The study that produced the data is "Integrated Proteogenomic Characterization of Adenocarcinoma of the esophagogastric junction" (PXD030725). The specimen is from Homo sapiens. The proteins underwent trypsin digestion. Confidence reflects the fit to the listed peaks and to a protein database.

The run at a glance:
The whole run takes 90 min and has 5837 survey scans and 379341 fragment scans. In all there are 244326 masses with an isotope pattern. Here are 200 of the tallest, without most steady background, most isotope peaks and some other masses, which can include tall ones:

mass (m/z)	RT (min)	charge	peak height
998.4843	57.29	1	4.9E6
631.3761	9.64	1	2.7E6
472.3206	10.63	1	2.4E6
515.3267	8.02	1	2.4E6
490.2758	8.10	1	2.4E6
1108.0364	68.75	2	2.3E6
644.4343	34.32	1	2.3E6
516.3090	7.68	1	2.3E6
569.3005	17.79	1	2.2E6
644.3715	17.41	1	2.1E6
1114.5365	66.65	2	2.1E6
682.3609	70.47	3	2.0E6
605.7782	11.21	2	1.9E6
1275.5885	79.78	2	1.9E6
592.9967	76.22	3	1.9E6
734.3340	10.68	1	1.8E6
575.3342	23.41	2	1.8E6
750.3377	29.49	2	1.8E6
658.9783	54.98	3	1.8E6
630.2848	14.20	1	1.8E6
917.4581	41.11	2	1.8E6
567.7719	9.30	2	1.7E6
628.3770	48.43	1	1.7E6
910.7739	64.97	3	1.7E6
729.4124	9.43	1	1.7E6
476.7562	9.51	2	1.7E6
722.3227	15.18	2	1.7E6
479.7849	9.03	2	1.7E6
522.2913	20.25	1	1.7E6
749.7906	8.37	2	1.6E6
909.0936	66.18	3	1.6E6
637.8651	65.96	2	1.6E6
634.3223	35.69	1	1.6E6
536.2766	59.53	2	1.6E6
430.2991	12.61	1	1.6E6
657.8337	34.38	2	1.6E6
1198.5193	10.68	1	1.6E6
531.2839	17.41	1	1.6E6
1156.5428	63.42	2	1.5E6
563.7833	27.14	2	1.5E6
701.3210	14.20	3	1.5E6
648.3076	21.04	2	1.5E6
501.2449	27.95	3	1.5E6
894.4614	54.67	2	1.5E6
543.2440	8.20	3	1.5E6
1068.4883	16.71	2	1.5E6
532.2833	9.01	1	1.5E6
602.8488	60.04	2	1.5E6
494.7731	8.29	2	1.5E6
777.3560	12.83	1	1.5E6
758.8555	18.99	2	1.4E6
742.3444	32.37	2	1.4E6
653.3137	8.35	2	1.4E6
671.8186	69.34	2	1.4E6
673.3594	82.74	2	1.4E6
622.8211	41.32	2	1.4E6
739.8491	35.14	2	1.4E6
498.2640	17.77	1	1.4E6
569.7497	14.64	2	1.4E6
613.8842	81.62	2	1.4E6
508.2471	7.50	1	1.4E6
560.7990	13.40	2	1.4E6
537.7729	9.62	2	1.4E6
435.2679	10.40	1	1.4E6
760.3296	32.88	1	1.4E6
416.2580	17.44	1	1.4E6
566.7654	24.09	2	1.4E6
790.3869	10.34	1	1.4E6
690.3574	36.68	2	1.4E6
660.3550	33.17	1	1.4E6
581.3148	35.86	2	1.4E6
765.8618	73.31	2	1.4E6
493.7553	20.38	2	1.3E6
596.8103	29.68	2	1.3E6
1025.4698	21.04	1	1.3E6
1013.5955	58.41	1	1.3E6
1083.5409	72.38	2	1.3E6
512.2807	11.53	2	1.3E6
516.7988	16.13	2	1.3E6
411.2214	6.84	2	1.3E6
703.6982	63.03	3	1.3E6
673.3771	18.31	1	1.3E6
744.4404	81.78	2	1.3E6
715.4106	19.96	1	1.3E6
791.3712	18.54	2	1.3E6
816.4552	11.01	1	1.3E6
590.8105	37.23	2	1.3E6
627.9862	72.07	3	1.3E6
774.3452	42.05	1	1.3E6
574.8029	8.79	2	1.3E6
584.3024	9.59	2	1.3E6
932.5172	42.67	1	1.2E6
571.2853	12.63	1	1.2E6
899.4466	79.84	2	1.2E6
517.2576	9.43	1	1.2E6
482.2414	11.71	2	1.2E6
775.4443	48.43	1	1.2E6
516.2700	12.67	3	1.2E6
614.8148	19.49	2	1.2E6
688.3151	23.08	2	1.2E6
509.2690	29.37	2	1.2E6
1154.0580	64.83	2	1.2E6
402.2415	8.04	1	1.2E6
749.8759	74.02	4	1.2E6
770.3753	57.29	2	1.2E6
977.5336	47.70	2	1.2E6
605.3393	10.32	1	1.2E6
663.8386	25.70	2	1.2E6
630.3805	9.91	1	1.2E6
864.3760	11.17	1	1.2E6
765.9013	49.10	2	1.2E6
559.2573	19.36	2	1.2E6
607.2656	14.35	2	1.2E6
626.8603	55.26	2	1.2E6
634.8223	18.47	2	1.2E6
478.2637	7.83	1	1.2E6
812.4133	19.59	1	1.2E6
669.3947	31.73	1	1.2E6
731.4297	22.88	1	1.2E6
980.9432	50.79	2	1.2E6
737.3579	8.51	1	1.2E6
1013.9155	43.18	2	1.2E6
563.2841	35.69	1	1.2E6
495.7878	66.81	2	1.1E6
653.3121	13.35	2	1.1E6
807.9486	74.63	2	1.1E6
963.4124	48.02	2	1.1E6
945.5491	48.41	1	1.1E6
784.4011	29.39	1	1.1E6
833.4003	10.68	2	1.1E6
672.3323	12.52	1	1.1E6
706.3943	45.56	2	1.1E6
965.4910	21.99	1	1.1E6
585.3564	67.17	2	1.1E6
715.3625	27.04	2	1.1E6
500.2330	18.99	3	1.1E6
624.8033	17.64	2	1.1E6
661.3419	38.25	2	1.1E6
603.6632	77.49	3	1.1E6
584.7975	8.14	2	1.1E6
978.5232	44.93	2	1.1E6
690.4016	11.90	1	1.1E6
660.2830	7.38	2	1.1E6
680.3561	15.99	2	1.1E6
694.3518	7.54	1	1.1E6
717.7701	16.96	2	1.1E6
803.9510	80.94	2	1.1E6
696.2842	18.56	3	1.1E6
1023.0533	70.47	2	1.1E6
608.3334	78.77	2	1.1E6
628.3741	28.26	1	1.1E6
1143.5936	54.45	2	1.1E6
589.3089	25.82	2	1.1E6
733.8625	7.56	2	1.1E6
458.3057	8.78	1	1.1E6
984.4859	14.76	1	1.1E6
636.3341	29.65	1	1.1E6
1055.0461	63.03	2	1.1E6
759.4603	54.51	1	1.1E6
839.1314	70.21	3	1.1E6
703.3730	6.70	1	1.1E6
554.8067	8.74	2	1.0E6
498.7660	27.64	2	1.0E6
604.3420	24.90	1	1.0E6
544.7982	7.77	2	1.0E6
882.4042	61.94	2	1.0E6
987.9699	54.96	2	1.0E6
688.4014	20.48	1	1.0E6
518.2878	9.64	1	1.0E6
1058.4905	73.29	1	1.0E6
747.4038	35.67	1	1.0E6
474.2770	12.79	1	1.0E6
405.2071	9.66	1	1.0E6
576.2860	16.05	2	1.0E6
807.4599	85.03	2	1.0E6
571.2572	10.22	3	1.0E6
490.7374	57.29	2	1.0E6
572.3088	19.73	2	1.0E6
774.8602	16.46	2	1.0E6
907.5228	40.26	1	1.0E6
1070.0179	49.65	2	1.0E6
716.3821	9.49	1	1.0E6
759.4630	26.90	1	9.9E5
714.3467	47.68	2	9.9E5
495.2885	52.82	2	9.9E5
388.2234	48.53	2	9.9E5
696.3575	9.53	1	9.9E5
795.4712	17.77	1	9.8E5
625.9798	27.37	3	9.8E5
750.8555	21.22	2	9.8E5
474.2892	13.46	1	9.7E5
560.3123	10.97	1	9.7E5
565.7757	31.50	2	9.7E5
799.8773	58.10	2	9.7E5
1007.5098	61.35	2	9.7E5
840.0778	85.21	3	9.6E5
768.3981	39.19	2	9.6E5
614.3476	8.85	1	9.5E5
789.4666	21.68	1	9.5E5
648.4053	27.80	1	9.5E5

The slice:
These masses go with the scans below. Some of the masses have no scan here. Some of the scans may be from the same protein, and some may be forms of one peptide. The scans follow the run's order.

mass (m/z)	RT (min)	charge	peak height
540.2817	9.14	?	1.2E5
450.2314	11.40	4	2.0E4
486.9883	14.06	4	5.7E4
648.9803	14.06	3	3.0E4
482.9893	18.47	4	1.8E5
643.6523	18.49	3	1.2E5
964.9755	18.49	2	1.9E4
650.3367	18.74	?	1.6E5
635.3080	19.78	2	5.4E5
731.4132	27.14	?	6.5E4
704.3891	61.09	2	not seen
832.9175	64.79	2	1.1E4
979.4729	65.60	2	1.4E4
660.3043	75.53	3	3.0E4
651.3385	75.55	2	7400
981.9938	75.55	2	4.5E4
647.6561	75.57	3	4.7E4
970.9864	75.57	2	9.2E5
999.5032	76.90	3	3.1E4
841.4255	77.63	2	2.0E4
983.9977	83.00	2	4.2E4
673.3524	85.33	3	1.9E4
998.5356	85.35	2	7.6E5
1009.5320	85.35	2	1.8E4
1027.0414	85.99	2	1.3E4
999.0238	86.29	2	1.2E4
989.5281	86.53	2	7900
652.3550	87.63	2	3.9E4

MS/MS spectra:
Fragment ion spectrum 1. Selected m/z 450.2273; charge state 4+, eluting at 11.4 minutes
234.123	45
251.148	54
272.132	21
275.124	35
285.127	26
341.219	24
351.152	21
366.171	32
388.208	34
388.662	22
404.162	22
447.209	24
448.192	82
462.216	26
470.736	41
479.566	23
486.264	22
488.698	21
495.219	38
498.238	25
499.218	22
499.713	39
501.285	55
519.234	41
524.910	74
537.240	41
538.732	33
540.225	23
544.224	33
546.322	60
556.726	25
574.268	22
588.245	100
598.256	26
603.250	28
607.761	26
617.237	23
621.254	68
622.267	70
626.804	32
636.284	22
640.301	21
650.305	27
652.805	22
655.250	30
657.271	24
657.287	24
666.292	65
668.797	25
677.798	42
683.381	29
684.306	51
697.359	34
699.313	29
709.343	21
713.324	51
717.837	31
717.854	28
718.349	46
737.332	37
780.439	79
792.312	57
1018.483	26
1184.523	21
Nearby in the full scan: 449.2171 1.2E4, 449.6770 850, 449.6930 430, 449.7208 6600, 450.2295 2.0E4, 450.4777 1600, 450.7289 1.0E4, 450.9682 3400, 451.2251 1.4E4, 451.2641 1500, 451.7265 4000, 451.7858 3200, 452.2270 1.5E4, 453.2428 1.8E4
Match: IIHHLDEC[+57.0215]PHSQALK (0.99)
Source protein: Anterior gradient protein 2 homolog (AGR2, O95994)
Peak identities: 780.439 y7, 546.322 y5, 501.285 b4, 251.148 b4^2, 470.736 y8^2, 495.219 internal-HLDE, 388.208 internal-IHH, 626.804 b10^2, 717.837 y12^2, 683.381 y6, 1018.483 b8, 462.216 y8-17^2, 447.209 b11^3, 640.301 y11-18^2, 1184.523 y10, 709.343 y12-17^2

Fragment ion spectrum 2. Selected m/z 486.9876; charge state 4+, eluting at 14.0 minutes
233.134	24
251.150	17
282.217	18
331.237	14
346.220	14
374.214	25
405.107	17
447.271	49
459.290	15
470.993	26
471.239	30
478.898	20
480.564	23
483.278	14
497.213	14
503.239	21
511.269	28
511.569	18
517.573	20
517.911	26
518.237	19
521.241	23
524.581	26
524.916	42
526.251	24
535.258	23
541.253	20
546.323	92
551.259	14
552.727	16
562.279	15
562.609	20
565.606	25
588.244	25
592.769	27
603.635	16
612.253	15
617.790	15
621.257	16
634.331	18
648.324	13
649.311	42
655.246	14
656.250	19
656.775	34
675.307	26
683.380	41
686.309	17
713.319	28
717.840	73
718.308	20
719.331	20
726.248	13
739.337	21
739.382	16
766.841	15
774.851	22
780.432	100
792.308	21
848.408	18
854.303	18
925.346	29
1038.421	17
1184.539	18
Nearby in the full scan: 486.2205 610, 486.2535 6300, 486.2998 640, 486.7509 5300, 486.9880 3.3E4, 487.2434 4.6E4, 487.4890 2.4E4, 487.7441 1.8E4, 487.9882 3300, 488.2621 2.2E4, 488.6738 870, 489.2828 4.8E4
Relative to scan 1, the neutral mass is about 147.04 Da heavier. Shared peaks include that scan's y5, y6, y7, y10 and y12^2. Shifted by that mass: scan 1's b4 to 648.324 (b5 here).
Match: M[+15.9949]IIHHLDEC[+57.0215]PHSQALK (0.98)
Source protein: Anterior gradient protein 2 homolog (AGR2, O95994)
Peak identities: 780.432 y7, 546.323 y5, 717.840 y12^2, 447.271 b4-64, 649.311 y11^2, 524.916 y13^3 iso1, 683.380 y6, 471.239 p-64^4 iso1, 511.269 b4, 592.769 y10^2, 524.581 y13^3, 470.993 p-64^4, 374.214 b3, 233.134 a2, 526.251 y9-18^2, 535.258 y9^2, 521.241 internal-PHSQA, 503.239 b8^2, 478.898 y12^3, 562.609 y14^3 iso1, 1184.539 y10, 634.331 internal-PHSQAL, 405.107 internal-DEC[+57.0215], 251.150 internal-IH, 459.290 y4, 562.279 y14^3, 331.237 y3, 346.220 a3, 648.324 b5

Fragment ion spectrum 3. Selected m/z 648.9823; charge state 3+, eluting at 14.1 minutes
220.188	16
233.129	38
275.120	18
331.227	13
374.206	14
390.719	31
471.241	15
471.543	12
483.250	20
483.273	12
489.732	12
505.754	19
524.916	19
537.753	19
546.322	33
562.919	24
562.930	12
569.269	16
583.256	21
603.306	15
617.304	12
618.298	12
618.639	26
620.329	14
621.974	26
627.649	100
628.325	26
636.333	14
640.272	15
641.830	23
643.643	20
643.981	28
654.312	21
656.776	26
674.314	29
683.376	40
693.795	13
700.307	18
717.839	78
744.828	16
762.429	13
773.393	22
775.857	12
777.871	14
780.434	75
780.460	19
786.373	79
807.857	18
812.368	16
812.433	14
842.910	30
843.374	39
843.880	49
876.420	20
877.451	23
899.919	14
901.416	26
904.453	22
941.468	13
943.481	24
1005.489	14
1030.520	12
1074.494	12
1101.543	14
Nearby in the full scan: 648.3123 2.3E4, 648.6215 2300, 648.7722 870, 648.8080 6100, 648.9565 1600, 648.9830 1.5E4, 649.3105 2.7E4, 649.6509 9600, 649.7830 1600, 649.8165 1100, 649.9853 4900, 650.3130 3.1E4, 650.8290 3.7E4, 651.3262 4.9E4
Same neutral mass as scan 2, in a different charge state and at about the same time. Shared peaks include that scan's b3, y5, y6, y7 and y12^2.
Match: M[+15.9949]IIHHLDEC[+57.0215]PHSQALK (0.99)
Source protein: Anterior gradient protein 2 homolog (AGR2, O95994)
Peak identities: 627.649 p-64^3, 786.373 y13^2, 717.839 y12^2, 780.434 y7, 843.880 b14^2 iso1, 683.376 y6, 843.374 b14^2, 233.129 a2, 546.322 y5, 390.719 y7^2, 842.910 y14^2, 583.256 b9^2, 700.307 b11^2, 807.857 b13^2, 1005.489 b8, 374.206 b3, 812.433 b7-64, 899.919 b15^2, 762.429 y7-18, 331.227 y3

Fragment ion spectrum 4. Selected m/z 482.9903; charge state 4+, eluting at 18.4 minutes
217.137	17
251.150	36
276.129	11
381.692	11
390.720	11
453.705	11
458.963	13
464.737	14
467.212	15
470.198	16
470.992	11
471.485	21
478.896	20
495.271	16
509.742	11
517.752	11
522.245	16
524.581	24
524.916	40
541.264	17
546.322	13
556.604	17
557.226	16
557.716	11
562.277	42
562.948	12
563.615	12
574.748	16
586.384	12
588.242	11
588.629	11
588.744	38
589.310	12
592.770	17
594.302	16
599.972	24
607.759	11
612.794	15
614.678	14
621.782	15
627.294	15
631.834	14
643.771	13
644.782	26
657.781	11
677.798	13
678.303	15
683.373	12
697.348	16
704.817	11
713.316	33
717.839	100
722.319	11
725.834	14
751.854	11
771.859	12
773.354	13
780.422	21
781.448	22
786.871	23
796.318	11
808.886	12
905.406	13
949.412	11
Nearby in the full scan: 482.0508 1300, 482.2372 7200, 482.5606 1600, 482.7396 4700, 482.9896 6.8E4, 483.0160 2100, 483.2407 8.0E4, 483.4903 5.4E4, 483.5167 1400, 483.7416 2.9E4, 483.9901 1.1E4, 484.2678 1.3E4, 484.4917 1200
Against scan 2, this peptide measures about 15.99 Da lighter. Shared peaks include scan 2's y5, y10^2, y12^2, y12^3, y13^3 and y14^3. Shifted by that mass: scan 2's b4 to 495.271.
Match: MIIHHLDEC[+57.0215]PHSQALK (0.99)
Source protein: Anterior gradient protein 2 homolog (AGR2, O95994)
Peak identities: 717.839 y12^2, 562.277 y14^3, 524.916 y13^3 iso1, 599.972 y15^3, 524.581 y13^3, 478.896 y12^3, 217.137 a2, 592.770 y10^2, 495.271 b4, 546.322 y5, 390.720 y7^2

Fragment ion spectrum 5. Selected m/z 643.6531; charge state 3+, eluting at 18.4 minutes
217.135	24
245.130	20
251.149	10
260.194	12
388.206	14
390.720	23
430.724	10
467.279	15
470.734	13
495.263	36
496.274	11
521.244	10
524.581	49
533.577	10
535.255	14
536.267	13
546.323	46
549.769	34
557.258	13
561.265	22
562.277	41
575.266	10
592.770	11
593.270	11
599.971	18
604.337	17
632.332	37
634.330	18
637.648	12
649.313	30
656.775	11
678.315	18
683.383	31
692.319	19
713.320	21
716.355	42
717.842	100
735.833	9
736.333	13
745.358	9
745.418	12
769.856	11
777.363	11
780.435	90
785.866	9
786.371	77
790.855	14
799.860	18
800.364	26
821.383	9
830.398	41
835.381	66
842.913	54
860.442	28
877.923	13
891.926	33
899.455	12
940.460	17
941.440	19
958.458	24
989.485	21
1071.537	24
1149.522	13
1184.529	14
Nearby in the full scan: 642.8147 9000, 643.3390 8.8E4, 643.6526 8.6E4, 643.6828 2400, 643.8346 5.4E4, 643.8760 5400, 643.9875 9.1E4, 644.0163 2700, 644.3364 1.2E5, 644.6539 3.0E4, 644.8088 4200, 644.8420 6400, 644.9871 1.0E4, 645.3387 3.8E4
The same neutral mass as scan 4, at another charge and at about the same time. Recurring here: scan 4's y5, y7^2, y10^2, y12^2, y13^3, y14^3 and y15^3.
Match: MIIHHLDEC[+57.0215]PHSQALK (0.99)
Source protein: Anterior gradient protein 2 homolog (AGR2, O95994)
Peak identities: 717.842 y12^2, 780.435 y7, 786.371 y13^2, 835.381 b14^2, 842.913 y14^2, 524.581 y13^3, 546.323 y5, 562.277 y14^3, 632.332 b5, 891.926 b15^2, 683.383 y6, 649.313 y11^2, 860.442 b7, 800.364 b13^2 iso1, 217.135 a2, 390.720 y7^2, 989.485 b8, 245.130 b2, 692.319 b11^2, 799.860 b13^2, 599.971 y15^3, 634.330 internal-PHSQAL, 940.460 y8, 604.337 a5, 535.255 y9^2, 388.206 internal-IHH, 1184.529 y10, 790.855 b13-18^2, 470.734 y8^2, 1149.522 b9, 736.333 b12^2 iso1, 637.648 p-18^3, 745.418 b6, 260.194 y2, 899.455 y15^2, 593.270 y10^2 iso1, 592.770 y10^2, 777.363 y13-18^2, 575.266 b9^2, 521.244 internal-PHSQA, 430.724 b7^2, 251.149 internal-IH, 735.833 b12^2

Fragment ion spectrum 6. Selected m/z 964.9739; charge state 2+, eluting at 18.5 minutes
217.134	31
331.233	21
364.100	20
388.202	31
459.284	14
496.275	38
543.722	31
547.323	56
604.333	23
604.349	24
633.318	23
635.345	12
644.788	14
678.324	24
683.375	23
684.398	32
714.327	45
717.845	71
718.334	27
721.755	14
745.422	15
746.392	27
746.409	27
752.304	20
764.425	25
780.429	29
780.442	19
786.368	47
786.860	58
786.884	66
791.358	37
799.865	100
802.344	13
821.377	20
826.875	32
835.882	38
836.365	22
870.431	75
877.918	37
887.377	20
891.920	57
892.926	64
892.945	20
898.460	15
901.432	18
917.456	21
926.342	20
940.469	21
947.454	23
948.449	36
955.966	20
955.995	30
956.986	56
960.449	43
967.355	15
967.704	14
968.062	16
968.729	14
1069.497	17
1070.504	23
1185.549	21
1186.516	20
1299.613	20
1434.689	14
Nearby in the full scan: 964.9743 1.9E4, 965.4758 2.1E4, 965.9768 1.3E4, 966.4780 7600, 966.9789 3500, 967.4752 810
Same neutral mass as scan 5, in a different charge state and at about the same time. The peaks in common include scan 5's b6, b13^2, b15^2, y6, y7, y8, y12^2 and y13^2.
Match: MIIHHLDEC[+57.0215]PHSQALK (0.99)
Source protein: Anterior gradient protein 2 homolog (AGR2, O95994)
Peak identities: 799.865 b13^2, 717.845 y12^2, 891.920 b15^2, 786.368 y13^2, 791.358 b13-17^2, 826.875 b14-17^2, 217.134 a2, 683.375 y6, 940.469 y8, 331.233 y3, 955.966 p-18^2, 780.442 y7, 1069.497 y9, 745.422 b6, 1434.689 y12, 459.284 y4

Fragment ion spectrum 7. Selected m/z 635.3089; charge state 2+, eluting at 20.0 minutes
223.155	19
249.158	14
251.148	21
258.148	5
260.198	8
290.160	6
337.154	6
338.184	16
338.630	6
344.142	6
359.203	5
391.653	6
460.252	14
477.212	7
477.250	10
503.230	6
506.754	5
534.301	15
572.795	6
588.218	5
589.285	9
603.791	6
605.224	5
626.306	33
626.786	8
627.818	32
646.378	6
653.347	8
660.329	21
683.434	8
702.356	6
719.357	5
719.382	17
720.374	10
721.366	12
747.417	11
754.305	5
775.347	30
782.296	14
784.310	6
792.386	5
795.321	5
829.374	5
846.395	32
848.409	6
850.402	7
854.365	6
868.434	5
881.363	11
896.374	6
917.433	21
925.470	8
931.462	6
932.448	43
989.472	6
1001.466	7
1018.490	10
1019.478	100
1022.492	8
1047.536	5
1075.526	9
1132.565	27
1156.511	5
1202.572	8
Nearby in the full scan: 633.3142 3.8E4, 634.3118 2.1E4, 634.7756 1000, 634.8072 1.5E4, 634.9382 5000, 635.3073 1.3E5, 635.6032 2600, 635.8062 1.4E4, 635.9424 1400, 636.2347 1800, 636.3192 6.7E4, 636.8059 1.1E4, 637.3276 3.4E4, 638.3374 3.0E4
Match: HLSPDGQ[+0.9840]YVPR (0.75); else something unlisted (0.25)
Source protein: Anterior gradient protein 2 homolog (AGR2, O95994), if the peptide is right
Peak identities: 1019.478 y9, 932.448 y8, 626.306 p-18^2, 1132.565 y10, 251.148 b2, 223.155 a2, 338.184 b3, 534.301 y4, 881.363 b8-18, 720.374 y6, 589.285 b6-18, 1001.466 y9-18

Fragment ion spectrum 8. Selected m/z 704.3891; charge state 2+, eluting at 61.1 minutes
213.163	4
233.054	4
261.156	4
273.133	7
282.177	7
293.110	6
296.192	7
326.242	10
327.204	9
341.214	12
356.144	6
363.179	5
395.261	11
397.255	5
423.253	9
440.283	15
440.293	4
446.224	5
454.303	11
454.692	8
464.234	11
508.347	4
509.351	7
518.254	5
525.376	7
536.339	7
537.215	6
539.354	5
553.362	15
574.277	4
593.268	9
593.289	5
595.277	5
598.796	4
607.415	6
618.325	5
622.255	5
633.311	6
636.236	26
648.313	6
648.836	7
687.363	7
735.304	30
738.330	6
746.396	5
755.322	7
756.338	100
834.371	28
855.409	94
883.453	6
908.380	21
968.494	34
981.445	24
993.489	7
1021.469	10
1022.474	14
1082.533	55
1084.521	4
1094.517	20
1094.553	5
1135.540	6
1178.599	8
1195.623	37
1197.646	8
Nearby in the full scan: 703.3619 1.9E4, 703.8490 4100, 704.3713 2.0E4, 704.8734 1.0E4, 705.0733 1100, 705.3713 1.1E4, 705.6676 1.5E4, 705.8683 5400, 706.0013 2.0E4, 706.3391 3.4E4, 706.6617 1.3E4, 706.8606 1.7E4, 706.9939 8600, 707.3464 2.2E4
Match: VLLNLVYETTDK (0.99)
Source protein: Anterior gradient protein 2 homolog (AGR2, O95994)
Peak identities: 756.338 y6, 855.409 y7, 1082.533 y9, 1195.623 y10, 968.494 y8, 553.362 b5, 440.283 b4, 341.214 internal-LLN, 454.303 internal-LLNL, 464.234 y4, 326.242 b3, 423.253 b4-17, 593.268 y5, 327.204 internal-NLV, 1178.599 y10-17, 536.339 b5-17, 525.376 a5, 293.110 internal-YE, 738.330 y6-18, 446.224 y4-18, 213.163 b2

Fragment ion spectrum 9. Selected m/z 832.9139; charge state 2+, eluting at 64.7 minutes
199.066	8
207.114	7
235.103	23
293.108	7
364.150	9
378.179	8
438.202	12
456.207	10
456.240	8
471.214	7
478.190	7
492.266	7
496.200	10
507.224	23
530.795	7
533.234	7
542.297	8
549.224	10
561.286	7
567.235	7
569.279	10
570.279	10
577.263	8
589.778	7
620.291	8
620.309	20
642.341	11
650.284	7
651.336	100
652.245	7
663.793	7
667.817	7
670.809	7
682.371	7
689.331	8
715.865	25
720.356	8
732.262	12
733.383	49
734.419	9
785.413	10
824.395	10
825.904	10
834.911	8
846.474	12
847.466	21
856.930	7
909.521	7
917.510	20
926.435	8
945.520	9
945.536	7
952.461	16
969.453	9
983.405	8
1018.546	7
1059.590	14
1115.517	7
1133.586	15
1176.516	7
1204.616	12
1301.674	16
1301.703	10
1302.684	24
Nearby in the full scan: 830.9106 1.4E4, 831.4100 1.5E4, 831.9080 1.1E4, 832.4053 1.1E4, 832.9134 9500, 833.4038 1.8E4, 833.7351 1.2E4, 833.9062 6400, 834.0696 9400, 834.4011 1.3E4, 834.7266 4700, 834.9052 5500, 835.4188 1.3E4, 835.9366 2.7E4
Match: AYEPADTALLLDNMK (0.99)
Source protein: Anterior gradient protein 2 homolog (AGR2, O95994)
Peak identities: 651.336 y12^2, 733.383 y6, 715.865 y13^2, 1302.684 y12 iso1, 507.224 y4, 235.103 b2, 620.309 y5, 917.510 y8, 1301.674 y12, 1133.586 y10, 1204.616 y11, 846.474 y7, 642.341 y12-18^2, 824.395 p-17^2, 456.207 internal-PADTA, 364.150 b3, 1018.546 y9, 207.114 a2

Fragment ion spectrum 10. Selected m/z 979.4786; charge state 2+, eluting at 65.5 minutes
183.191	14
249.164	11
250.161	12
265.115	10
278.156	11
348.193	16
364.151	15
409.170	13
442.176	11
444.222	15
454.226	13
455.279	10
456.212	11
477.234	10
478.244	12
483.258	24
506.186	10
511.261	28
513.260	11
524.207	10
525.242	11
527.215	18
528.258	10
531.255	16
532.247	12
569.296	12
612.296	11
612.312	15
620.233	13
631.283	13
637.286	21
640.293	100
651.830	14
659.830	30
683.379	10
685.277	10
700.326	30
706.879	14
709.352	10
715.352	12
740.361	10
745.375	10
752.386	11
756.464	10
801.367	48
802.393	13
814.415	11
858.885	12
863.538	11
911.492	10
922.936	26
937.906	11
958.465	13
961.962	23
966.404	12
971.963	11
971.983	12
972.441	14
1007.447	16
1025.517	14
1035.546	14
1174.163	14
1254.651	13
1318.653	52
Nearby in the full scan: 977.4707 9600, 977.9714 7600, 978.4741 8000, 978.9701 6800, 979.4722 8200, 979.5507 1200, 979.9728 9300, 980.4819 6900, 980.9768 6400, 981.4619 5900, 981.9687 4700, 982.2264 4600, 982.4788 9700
Match: LYAYEPADTALLLDN[+0.9840]M[+15.9949]K (0.65); else something unlisted (0.35)
Source protein: Anterior gradient protein 2 homolog (AGR2, O95994), if the peptide is right
Peak identities: 640.293 b5, 1318.653 y12, 659.830 y12^2, 511.261 b4, 922.936 y16^2, 483.258 a4, 637.286 y5, 527.215 internal-YAYE, 348.193 b3, 364.151 internal-AYE, 1035.546 y9, 1254.651 y12-64, 409.170 y3, 715.352 y13-18^2, 569.296 internal-PADTAL, 456.212 internal-PADTA, 249.164 a2, 524.207 y4, 506.186 y4-18

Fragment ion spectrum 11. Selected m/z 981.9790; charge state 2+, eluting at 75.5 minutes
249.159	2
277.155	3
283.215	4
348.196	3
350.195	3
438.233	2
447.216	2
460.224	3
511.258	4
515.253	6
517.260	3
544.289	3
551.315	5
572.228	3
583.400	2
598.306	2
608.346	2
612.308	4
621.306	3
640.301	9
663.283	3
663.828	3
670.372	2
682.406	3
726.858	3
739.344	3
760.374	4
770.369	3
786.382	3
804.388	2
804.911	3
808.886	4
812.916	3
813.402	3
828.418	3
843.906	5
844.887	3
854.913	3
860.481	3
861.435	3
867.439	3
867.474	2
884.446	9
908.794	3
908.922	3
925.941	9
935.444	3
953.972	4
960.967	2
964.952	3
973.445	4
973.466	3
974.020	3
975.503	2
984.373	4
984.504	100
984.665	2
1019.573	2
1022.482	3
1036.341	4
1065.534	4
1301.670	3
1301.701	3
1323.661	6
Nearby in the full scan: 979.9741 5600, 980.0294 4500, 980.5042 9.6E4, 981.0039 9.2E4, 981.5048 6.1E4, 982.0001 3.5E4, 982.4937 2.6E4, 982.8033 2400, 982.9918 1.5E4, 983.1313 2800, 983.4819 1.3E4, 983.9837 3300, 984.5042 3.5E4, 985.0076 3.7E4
Match: LYAYEPADTALLLDNMK + a sodium ion in place of a proton (+21.982 Da) (site open) (0.30); else something unlisted (0.70)
Source protein: Anterior gradient protein 2 homolog (AGR2, O95994), if the peptide is right
Peak identities: 640.301 b5, 1323.661 y12, 843.906 y15^2, 612.308 a5, 511.258 b4, 277.155 b2, 348.196 b3, 726.858 y13^2, 973.466 p-17^2, 249.159 a2

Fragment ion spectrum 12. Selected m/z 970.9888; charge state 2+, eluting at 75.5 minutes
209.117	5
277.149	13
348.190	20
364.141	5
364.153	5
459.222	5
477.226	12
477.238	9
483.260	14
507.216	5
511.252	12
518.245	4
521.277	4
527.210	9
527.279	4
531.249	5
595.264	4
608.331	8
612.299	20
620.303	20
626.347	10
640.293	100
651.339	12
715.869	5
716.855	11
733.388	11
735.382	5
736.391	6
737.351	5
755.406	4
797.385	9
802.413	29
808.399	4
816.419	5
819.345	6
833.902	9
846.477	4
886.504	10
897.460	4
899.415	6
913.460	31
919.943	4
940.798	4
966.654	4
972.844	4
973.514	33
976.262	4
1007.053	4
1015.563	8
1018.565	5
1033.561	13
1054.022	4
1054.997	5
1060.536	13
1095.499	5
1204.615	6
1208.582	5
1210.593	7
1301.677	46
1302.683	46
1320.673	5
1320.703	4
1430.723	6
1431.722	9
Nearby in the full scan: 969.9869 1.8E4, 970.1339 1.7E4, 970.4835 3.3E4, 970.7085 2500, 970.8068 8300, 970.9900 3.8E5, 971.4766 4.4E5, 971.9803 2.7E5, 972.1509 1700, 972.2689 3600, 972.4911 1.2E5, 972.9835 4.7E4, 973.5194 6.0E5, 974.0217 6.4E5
Relative to scan 9, this peptide measures about 276.15 Da heavier. Shared peaks include that scan's y5, y6, y7, y9, y11, y12, y12^2 and y13^2. Shifted by that mass: that scan's b2 to 511.252 (b4 here), b3 to 640.293 (b5 here).
Match: LYAYEPADTALLLDNMK (0.99)
Source protein: Anterior gradient protein 2 homolog (AGR2, O95994)
Peak identities: 640.293 b5, 1302.683 y12 iso1, 1301.677 y12, 612.299 a5, 348.190 b3, 620.303 y5, 483.260 a4, 277.149 b2, 511.252 b4, 651.339 y12^2, 733.388 y6, 1431.722 y13 iso1, 527.210 internal-YAYE, 797.385 y14^2, 1430.723 y13, 1204.615 y11, 715.869 y13^2, 1095.499 b10, 1018.565 y9, 1208.582 b11, 737.351 b6, 507.216 y4, 808.399 b7, 846.477 y7

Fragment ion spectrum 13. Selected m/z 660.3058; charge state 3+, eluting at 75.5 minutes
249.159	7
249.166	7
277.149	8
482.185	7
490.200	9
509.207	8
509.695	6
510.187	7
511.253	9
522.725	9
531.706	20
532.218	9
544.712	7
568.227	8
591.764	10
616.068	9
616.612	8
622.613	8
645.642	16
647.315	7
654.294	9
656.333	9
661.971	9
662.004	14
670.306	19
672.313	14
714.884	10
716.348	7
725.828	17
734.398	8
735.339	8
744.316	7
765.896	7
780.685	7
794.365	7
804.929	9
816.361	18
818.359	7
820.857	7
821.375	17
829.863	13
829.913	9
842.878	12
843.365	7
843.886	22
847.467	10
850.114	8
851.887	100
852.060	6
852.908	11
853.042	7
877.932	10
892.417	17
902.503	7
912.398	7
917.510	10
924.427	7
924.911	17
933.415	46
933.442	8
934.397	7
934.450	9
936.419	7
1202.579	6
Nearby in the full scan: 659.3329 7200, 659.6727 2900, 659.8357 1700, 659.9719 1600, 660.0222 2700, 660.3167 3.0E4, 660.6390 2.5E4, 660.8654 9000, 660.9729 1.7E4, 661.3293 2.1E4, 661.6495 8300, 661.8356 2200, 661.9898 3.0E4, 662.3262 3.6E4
Match: LYAYEPADTALLLDNMK with a calcium ion in place of two protons (+37.947 Da); the site is not settled (0.40); else something unlisted (0.60)
Source protein: Anterior gradient protein 2 homolog (AGR2, O95994), if the peptide is right
Peak identities: 851.887 y15^2, 933.415 y16^2, 670.306 y12^2, 816.361 y14^2, 924.911 y16-17^2, 725.828 y13-18^2, 842.878 y15-18^2, 917.510 y8, 490.200 y4-17, 654.294 p-18^3, 511.253 b4, 622.613 y16^3, 277.149 b2, 924.427 y16-18^2, 843.365 y15-17^2, 249.159 a2

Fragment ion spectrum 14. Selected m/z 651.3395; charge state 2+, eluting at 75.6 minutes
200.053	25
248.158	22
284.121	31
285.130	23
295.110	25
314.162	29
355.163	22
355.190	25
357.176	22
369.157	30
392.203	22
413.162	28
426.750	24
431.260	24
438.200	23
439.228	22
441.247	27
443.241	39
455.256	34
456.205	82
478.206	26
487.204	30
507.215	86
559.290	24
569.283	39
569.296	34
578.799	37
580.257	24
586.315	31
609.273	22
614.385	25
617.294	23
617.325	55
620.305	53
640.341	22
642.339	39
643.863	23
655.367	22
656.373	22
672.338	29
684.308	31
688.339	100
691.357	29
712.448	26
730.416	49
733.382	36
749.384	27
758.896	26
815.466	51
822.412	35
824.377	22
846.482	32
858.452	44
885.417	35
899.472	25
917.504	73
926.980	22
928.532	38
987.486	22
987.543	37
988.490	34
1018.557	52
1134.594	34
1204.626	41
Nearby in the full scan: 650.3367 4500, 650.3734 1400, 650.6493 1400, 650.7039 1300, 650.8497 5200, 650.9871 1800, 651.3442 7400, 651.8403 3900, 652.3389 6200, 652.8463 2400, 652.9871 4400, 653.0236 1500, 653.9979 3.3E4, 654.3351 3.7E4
Against scan 9, this peptide measures about 363.15 Da lighter. The peaks in common include that scan's y4, y5, y6, y7, y8, y9 and y11.
Match: PADTALLLDNMK (0.99)
Source protein: Anterior gradient protein 2 homolog (AGR2, O95994)
Peak identities: 507.215 y4, 456.205 b5, 917.504 y8, 620.305 y5, 1018.557 y9, 1204.626 y11, 642.339 p-18^2, 733.382 y6, 569.296 b6, 846.482 y7, 284.121 b3, 438.200 b5-18, 392.203 y3

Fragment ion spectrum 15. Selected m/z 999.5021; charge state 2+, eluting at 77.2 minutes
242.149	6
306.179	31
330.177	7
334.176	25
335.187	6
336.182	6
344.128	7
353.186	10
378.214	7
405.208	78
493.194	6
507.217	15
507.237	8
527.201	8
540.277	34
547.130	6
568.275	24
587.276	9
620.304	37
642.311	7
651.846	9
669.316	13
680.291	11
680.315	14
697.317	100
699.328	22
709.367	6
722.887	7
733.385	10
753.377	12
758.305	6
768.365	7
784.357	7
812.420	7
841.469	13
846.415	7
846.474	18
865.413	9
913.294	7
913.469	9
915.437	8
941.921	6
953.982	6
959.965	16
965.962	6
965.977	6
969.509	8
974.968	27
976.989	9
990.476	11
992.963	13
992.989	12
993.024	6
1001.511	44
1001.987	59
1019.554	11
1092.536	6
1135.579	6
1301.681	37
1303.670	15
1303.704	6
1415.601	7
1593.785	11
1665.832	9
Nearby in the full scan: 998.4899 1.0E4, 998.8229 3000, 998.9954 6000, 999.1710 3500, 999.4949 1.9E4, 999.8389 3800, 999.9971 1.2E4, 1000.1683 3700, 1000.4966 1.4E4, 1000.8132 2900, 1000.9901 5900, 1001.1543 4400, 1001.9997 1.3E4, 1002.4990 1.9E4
Relative to scan 12, this peptide measures about 57.03 Da heavier. The peaks in common include that scan's y4, y5, y6, y7 and y12. Shifted by that mass: scan 12's b2 to 334.176, b3 to 405.208, b4 to 568.275, b5 to 697.317, b7 to 865.413.
Match: [+57.0215]-LYAYEPADTALLLDNMK (0.75); else something unlisted (0.25)
Source protein: Anterior gradient protein 2 homolog (AGR2, O95994), if the peptide is right
Peak identities: 697.317 b5, 405.208 b3, 620.304 y5, 1301.681 y12, 540.277 a4, 306.179 a2, 334.176 b2, 568.275 b4, 846.474 y7, 507.217 y4, 1593.785 y14, 990.476 p-18^2, 733.385 y6, 865.413 b7

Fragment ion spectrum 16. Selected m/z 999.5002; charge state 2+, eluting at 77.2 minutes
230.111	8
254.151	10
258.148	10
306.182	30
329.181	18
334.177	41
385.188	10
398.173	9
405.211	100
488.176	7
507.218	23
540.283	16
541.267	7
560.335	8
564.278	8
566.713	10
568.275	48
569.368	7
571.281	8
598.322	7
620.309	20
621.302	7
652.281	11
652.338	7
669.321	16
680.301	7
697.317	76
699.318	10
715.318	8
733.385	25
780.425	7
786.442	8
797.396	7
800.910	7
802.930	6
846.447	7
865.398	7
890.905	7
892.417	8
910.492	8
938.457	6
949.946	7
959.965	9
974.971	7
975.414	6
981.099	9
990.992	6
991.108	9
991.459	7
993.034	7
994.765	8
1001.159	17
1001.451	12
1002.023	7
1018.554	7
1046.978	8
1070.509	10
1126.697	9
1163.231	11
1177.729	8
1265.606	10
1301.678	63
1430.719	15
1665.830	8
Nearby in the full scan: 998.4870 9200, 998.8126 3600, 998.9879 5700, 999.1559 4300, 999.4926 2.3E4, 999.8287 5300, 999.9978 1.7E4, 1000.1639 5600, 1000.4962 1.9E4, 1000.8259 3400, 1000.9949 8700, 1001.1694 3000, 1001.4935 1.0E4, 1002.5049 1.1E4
Against scan 12, this peptide measures about 57.02 Da heavier. Shared peaks include scan 12's y4, y5, y6, y9, y12, y13 and y14^2. Shifted by that mass: that scan's b2 to 334.177, b3 to 405.211, b4 to 568.275, b5 to 697.317, b11 to 1265.606.
Match: [+57.0215]-LYAYEPADTALLLDNMK (0.75); else something unlisted (0.25)
Source protein: Anterior gradient protein 2 homolog (AGR2, O95994), if the peptide is right
Peak identities: 405.211 b3, 697.317 b5, 1301.678 y12, 568.275 b4, 334.177 b2, 306.182 a2, 733.385 y6, 507.218 y4, 620.309 y5, 540.283 a4, 669.321 a5, 1430.719 y13, 1265.606 b11, 398.173 internal-YAY, 1018.554 y9, 865.398 b7, 797.396 y14^2, 990.992 p-17^2

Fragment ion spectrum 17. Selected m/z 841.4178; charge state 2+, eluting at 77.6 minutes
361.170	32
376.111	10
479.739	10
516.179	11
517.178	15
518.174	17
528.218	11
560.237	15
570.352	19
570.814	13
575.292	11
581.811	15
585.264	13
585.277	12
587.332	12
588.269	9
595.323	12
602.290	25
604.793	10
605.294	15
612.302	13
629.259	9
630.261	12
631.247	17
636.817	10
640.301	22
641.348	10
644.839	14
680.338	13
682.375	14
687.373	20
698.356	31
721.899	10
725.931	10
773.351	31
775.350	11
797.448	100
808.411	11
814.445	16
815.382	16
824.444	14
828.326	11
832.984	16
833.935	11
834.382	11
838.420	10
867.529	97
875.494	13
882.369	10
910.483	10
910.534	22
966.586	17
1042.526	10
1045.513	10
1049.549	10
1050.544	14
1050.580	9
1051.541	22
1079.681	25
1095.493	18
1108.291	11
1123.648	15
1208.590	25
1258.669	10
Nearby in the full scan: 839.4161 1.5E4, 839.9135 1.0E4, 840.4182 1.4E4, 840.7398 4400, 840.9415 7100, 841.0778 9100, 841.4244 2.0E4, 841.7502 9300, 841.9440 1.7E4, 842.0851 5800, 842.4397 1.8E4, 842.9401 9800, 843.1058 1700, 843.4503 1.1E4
Against scan 12, the neutral mass is about 259.14 Da lighter. The peaks in common include that scan's b5, b10 and b11. Shifted by that mass: scan 12's y5 to 361.170 (y3 here), y7 to 587.332 (y5 here), y12 to 1042.526 (y10 here).
Match: LYAYEPADTALLLDN (0.65); else something unlisted (0.35)
Source protein: Anterior gradient protein 2 homolog (AGR2, O95994), if the peptide is right
Peak identities: 361.170 y3, 1208.590 b11, 640.301 b5, 1095.493 b10, 612.302 a5, 587.332 y5, 641.348 y6-17, 1042.526 y10

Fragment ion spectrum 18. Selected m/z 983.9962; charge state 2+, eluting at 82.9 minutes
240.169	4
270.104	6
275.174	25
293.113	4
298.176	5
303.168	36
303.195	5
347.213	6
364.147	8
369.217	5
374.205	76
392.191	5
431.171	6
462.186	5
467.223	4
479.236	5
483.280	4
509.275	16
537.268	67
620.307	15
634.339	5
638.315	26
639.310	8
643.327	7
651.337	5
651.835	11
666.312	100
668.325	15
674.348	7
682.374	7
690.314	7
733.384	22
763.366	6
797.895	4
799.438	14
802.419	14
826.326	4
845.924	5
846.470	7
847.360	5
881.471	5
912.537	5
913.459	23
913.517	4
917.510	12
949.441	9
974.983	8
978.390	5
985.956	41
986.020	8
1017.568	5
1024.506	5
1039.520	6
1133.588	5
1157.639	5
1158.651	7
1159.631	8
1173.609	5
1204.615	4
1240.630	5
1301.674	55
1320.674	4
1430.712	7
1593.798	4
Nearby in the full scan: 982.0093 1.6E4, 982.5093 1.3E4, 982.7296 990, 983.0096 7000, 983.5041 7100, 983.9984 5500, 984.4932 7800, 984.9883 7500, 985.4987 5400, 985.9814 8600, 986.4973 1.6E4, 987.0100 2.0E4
Against scan 12, the neutral mass is about 26.01 Da heavier. Shared peaks include scan 12's y5, y6, y7, y11, y12, y12^2 and y13. Moved by the same mass: scan 12's b2 to 303.168, b3 to 374.205, b4 to 537.268, b5 to 666.312, b6 to 763.366.
Match: [+26.0157]-LYAYEPADTALLLDNMK (0.90)
Source protein: Anterior gradient protein 2 homolog (AGR2, O95994)
Peak identities: 666.312 b5, 374.205 b3, 537.268 b4, 1301.674 y12, 303.168 b2, 638.315 a5, 275.174 a2, 733.384 y6, 509.275 a4, 620.307 y5, 917.510 y8, 949.441 b8, 974.983 p-18^2, 364.147 internal-AYE, 846.470 y7, 1430.712 y13, 763.366 b6, 1133.588 y10, 651.337 y12^2, 392.191 y3, 1204.615 y11, 1593.798 y14, 293.113 internal-YE

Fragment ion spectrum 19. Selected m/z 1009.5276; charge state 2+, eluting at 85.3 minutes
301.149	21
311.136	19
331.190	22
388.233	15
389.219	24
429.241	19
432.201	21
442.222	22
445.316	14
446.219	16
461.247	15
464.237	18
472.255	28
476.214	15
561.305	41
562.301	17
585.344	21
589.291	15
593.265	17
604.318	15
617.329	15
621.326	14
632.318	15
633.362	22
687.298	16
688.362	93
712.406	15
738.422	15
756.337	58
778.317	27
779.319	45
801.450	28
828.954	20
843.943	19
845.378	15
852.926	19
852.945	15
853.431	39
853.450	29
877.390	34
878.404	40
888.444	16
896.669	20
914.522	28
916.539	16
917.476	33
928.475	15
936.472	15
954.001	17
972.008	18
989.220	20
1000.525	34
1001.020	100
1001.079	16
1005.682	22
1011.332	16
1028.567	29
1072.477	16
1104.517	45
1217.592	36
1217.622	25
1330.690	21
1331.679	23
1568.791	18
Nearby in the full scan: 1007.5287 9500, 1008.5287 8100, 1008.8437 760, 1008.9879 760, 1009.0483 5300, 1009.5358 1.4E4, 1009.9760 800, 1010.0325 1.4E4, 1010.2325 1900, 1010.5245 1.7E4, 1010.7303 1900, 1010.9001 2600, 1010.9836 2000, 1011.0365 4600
Match: LAEQFVLLNLVYETTDK, carrying a sodium ion in place of a proton (+21.982 Da) at an undetermined site (0.90)
Source protein: Anterior gradient protein 2 homolog (AGR2, O95994)
Peak identities: 1001.020 p-17^2, 688.362 b6, 1104.517 y9, 561.305 a5, 1217.592 y10, 877.390 y7, 1000.525 p-18^2, 917.476 y15^2, 853.450 y14^2 iso1, 1028.567 b9, 914.522 b8, 801.450 b7, 778.317 y6, 442.222 b4, 1330.690 y11, 843.943 y14-18^2, 464.237 y4, 446.219 y4-18, 476.214 internal-AEQF, 589.291 b5, 852.945 y14^2

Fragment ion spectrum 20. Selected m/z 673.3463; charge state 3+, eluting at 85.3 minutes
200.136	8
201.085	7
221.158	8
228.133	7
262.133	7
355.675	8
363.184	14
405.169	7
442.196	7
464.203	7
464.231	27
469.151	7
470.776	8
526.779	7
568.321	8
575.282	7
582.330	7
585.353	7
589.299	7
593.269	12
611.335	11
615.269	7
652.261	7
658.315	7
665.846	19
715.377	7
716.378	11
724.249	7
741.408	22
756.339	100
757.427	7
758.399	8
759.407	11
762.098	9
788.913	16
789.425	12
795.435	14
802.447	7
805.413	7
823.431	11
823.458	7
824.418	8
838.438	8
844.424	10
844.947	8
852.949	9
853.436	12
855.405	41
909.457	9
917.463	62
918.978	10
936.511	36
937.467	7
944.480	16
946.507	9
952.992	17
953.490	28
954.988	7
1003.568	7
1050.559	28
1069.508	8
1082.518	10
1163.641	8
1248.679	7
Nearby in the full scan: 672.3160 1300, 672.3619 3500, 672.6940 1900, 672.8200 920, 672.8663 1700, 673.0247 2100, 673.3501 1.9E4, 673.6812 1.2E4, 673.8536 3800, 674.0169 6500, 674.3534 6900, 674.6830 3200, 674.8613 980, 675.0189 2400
Match: not identified

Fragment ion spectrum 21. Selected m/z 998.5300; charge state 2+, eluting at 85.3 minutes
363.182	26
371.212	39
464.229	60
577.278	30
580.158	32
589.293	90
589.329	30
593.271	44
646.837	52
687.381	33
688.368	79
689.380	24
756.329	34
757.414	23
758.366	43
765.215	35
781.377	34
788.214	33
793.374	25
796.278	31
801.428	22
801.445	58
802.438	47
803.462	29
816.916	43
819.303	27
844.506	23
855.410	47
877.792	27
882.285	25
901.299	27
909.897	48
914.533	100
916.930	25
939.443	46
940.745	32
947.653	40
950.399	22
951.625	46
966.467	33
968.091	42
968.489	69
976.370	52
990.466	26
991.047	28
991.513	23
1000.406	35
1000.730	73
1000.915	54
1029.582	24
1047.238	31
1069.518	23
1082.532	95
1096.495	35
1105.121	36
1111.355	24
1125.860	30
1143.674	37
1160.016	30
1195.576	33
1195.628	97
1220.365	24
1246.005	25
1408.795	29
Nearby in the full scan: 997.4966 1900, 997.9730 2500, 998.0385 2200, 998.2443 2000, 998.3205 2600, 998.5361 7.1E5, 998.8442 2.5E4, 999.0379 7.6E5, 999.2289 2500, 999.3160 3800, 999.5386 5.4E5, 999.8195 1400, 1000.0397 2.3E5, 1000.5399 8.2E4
Compared with scan 19, the neutral mass is about 22.00 Da lighter. The peaks in common include that scan's b5, b6, b7, b8 and y4. Shifted by that mass: scan 19's y6 to 756.329, y7 to 855.410, y9 to 1082.532.
Match: LAEQFVLLNLVYETTDK (0.99)
Source protein: Anterior gradient protein 2 homolog (AGR2, O95994)
Peak identities: 914.533 b8, 1195.628 y10, 1082.532 y9, 589.293 b5, 688.368 b6, 968.489 y8, 464.229 y4, 801.445 b7, 855.410 y7, 593.271 y5, 756.329 y6, 363.182 y3

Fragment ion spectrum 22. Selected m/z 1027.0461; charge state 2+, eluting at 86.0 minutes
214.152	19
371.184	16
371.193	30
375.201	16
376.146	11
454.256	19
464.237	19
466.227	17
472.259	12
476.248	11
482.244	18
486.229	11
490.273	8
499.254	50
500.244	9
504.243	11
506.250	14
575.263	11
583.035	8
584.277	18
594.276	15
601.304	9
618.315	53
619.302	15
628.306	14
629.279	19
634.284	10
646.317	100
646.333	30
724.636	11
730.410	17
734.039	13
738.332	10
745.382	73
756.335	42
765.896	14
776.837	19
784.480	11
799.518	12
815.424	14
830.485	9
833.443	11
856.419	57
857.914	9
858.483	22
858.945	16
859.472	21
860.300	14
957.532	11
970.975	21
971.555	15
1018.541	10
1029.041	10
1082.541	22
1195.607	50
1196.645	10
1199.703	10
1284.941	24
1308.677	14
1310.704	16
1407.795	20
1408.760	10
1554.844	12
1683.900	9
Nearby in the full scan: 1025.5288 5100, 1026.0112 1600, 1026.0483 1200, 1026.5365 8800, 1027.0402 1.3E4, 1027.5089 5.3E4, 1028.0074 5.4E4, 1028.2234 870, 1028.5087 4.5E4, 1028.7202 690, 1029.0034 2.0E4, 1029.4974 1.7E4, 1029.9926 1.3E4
Against scan 21, the neutral mass is about 57.03 Da heavier. Shared peaks include that scan's y4, y6, y9 and y10. Moved by the same mass: that scan's b5 to 646.317, b7 to 858.483, b8 to 971.555.
Match: [+57.0215]-LAEQFVLLNLVYETTDK (0.75); else something unlisted (0.25)
Source protein: Anterior gradient protein 2 homolog (AGR2, O95994), if the peptide is right
Peak identities: 646.317 b5, 745.382 b6, 499.254 b4, 1195.607 y10, 756.335 y6, 646.333 y11-17^2, 371.193 b3, 858.483 b7, 1082.541 y9, 1407.795 y12, 214.152 a2, 464.237 y4, 375.201 internal-QFV, 971.555 b8, 628.306 b5-18, 1554.844 y13, 504.243 internal-EQFV, 833.443 y14-17^2, 575.263 y5-18, 1018.541 p-17^2, 738.332 y6-18

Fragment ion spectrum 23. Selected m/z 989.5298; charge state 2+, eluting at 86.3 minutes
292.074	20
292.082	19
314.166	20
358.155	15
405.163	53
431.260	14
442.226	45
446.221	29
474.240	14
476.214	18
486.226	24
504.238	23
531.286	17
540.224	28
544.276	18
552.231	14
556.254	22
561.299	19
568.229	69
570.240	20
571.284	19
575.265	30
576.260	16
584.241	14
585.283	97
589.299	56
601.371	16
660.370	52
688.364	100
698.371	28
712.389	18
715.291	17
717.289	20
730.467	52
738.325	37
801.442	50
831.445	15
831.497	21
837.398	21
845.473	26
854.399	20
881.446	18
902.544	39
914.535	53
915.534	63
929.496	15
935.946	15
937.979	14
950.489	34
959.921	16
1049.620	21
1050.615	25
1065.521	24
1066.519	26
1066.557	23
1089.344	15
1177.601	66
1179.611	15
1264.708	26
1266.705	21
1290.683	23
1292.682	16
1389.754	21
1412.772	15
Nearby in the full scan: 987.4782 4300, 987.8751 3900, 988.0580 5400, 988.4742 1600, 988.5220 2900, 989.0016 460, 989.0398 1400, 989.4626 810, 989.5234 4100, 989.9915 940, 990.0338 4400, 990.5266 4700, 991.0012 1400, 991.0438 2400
Match: LAEQFVLLNLVYET[-18.0106]TDK (0.30); else LAEQFVLLNLVYETT[-18.0106]DK (0.30); else LAEQFVLLNLVYETTD[-18.0106]K (0.25)
Source protein: Anterior gradient protein 2 homolog (AGR2, O95994)
Peak identities, assuming the first: 688.364 b6, 1177.601 y10, 589.299 b5, 914.535 b8, 660.370 a6, 801.442 b7, 442.226 b4, 738.325 y6, 950.489 y8, 575.265 y5, 446.221 y4, 1290.683 y11, 1389.754 y12, 837.398 y7, 314.166 b3, 561.299 a5, 571.284 b5-18, 476.214 internal-AEQF

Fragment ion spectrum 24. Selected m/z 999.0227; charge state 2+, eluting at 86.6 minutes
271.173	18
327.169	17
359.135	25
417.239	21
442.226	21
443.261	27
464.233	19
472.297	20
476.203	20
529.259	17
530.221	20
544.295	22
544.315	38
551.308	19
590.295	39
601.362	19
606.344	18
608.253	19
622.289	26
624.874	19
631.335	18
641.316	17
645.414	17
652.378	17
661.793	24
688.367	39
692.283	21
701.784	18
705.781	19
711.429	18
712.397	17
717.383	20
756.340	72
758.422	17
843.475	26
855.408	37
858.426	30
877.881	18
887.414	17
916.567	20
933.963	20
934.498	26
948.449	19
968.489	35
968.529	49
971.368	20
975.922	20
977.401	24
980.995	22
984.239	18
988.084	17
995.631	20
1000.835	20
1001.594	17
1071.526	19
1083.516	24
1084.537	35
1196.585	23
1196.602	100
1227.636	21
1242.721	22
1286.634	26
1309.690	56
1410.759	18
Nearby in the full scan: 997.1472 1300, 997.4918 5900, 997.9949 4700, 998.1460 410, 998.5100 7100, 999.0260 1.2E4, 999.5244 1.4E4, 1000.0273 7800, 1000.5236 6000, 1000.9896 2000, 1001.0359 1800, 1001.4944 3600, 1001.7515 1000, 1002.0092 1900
Against scan 21, this peptide measures about 0.99 Da heavier. The peaks in common include scan 21's b6, y4, y6, y7 and y8. Moved by the same mass: scan 21's y9 to 1083.516, y10 to 1196.602.
Match: LAEQFVLLN[+0.9840]LVYETTDK (0.99)
Source protein: Anterior gradient protein 2 homolog (AGR2, O95994)
Peak identities: 1196.602 y10, 756.340 y6, 1309.690 y11, 590.295 y10-17^2, 688.367 b6, 855.408 y7, 968.489 y8, 1083.516 y9, 442.226 b4, 933.963 y16-17^2, 464.233 y4

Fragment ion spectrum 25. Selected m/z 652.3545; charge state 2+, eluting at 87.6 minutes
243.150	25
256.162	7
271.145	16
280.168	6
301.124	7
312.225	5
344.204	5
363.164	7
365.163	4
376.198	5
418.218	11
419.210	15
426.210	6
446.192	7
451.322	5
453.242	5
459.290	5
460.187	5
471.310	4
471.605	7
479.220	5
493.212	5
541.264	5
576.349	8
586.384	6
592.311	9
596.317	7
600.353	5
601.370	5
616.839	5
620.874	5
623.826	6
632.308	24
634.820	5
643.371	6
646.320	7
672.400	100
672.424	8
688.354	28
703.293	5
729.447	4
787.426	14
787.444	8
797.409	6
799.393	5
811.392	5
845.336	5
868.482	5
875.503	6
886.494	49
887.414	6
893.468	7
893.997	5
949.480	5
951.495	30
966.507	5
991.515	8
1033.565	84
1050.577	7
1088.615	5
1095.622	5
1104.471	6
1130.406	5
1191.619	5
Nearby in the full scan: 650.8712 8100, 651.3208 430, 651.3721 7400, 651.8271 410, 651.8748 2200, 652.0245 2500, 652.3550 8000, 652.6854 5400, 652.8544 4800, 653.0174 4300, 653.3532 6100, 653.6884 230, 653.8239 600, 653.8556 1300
Match: [+26.0157]-IMFVDPSLTVR (0.35); else something unlisted (0.65)
Source protein: Anterior gradient protein 2 homolog (AGR2, O95994) (or a close relative), if the peptide is right
Peak identities: 672.400 y6, 1033.565 y9, 886.494 y8, 243.150 a2, 632.308 b5, 271.145 b2, 787.426 y7, 493.212 internal-MFVD, 868.482 y8-18

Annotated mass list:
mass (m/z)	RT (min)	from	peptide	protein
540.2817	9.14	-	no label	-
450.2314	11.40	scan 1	IIHHLDEC[+57.0215]PHSQALK	AGR2
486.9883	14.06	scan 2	M[+15.9949]IIHHLDEC[+57.0215]PHSQALK	AGR2
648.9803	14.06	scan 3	M[+15.9949]IIHHLDEC[+57.0215]PHSQALK	AGR2
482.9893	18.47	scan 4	MIIHHLDEC[+57.0215]PHSQALK	AGR2
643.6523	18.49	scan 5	MIIHHLDEC[+57.0215]PHSQALK	AGR2
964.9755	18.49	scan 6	MIIHHLDEC[+57.0215]PHSQALK	AGR2
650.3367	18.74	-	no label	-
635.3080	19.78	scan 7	HLSPDGQ[+0.9840]YVPR (uncertain)	AGR2, if the peptide is right
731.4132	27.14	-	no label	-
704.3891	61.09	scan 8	VLLNLVYETTDK	AGR2
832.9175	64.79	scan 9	AYEPADTALLLDNMK	AGR2
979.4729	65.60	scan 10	LYAYEPADTALLLDN[+0.9840]M[+15.9949]K (uncertain)	AGR2, if the peptide is right
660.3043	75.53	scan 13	LYAYEPADTALLLDNMK and a calcium ion in place of two protons (+37.947 Da), position not fixed by the fragments (only a guess)	AGR2, if the peptide is right
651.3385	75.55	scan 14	PADTALLLDNMK	AGR2
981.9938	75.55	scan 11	LYAYEPADTALLLDNMK + a sodium ion in place of a proton (+21.982 Da) (site open) (only a guess)	AGR2, if the peptide is right
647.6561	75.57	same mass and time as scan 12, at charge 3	LYAYEPADTALLLDNMK	AGR2
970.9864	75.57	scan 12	LYAYEPADTALLLDNMK	AGR2
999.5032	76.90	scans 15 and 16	[+57.0215]-LYAYEPADTALLLDNMK (uncertain)	AGR2, if the peptide is right
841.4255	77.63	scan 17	LYAYEPADTALLLDN (uncertain)	AGR2, if the peptide is right
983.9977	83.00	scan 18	[+26.0157]-LYAYEPADTALLLDNMK	AGR2
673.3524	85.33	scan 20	no label	-
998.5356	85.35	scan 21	LAEQFVLLNLVYETTDK	AGR2
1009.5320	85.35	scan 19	LAEQFVLLNLVYETTDK + a sodium ion in place of a proton (+21.982 Da) (site open)	AGR2
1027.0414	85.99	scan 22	[+57.0215]-LAEQFVLLNLVYETTDK (uncertain)	AGR2, if the peptide is right
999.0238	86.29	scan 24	LAEQFVLLN[+0.9840]LVYETTDK	AGR2
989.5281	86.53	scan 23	LAEQFVLLNLVYET[-18.0106]TDK (site uncertain)	AGR2
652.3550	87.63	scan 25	[+26.0157]-IMFVDPSLTVR (only a guess)	AGR2 (or a close relative), if the peptide is right

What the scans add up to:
- Scans 1, 2, 3, 4, 5, 6, 8, 9, 12, 14, 18, 19, 21, 23 and 24: 7 peptides of Anterior gradient protein 2 homolog (AGR2, O95994). These scans cover residues 73-88, 100-116 and 149-165 of its 175 residues. Scans 7, 10, 11, 13, 15, 16, 17, 22 and 25 may belong here too.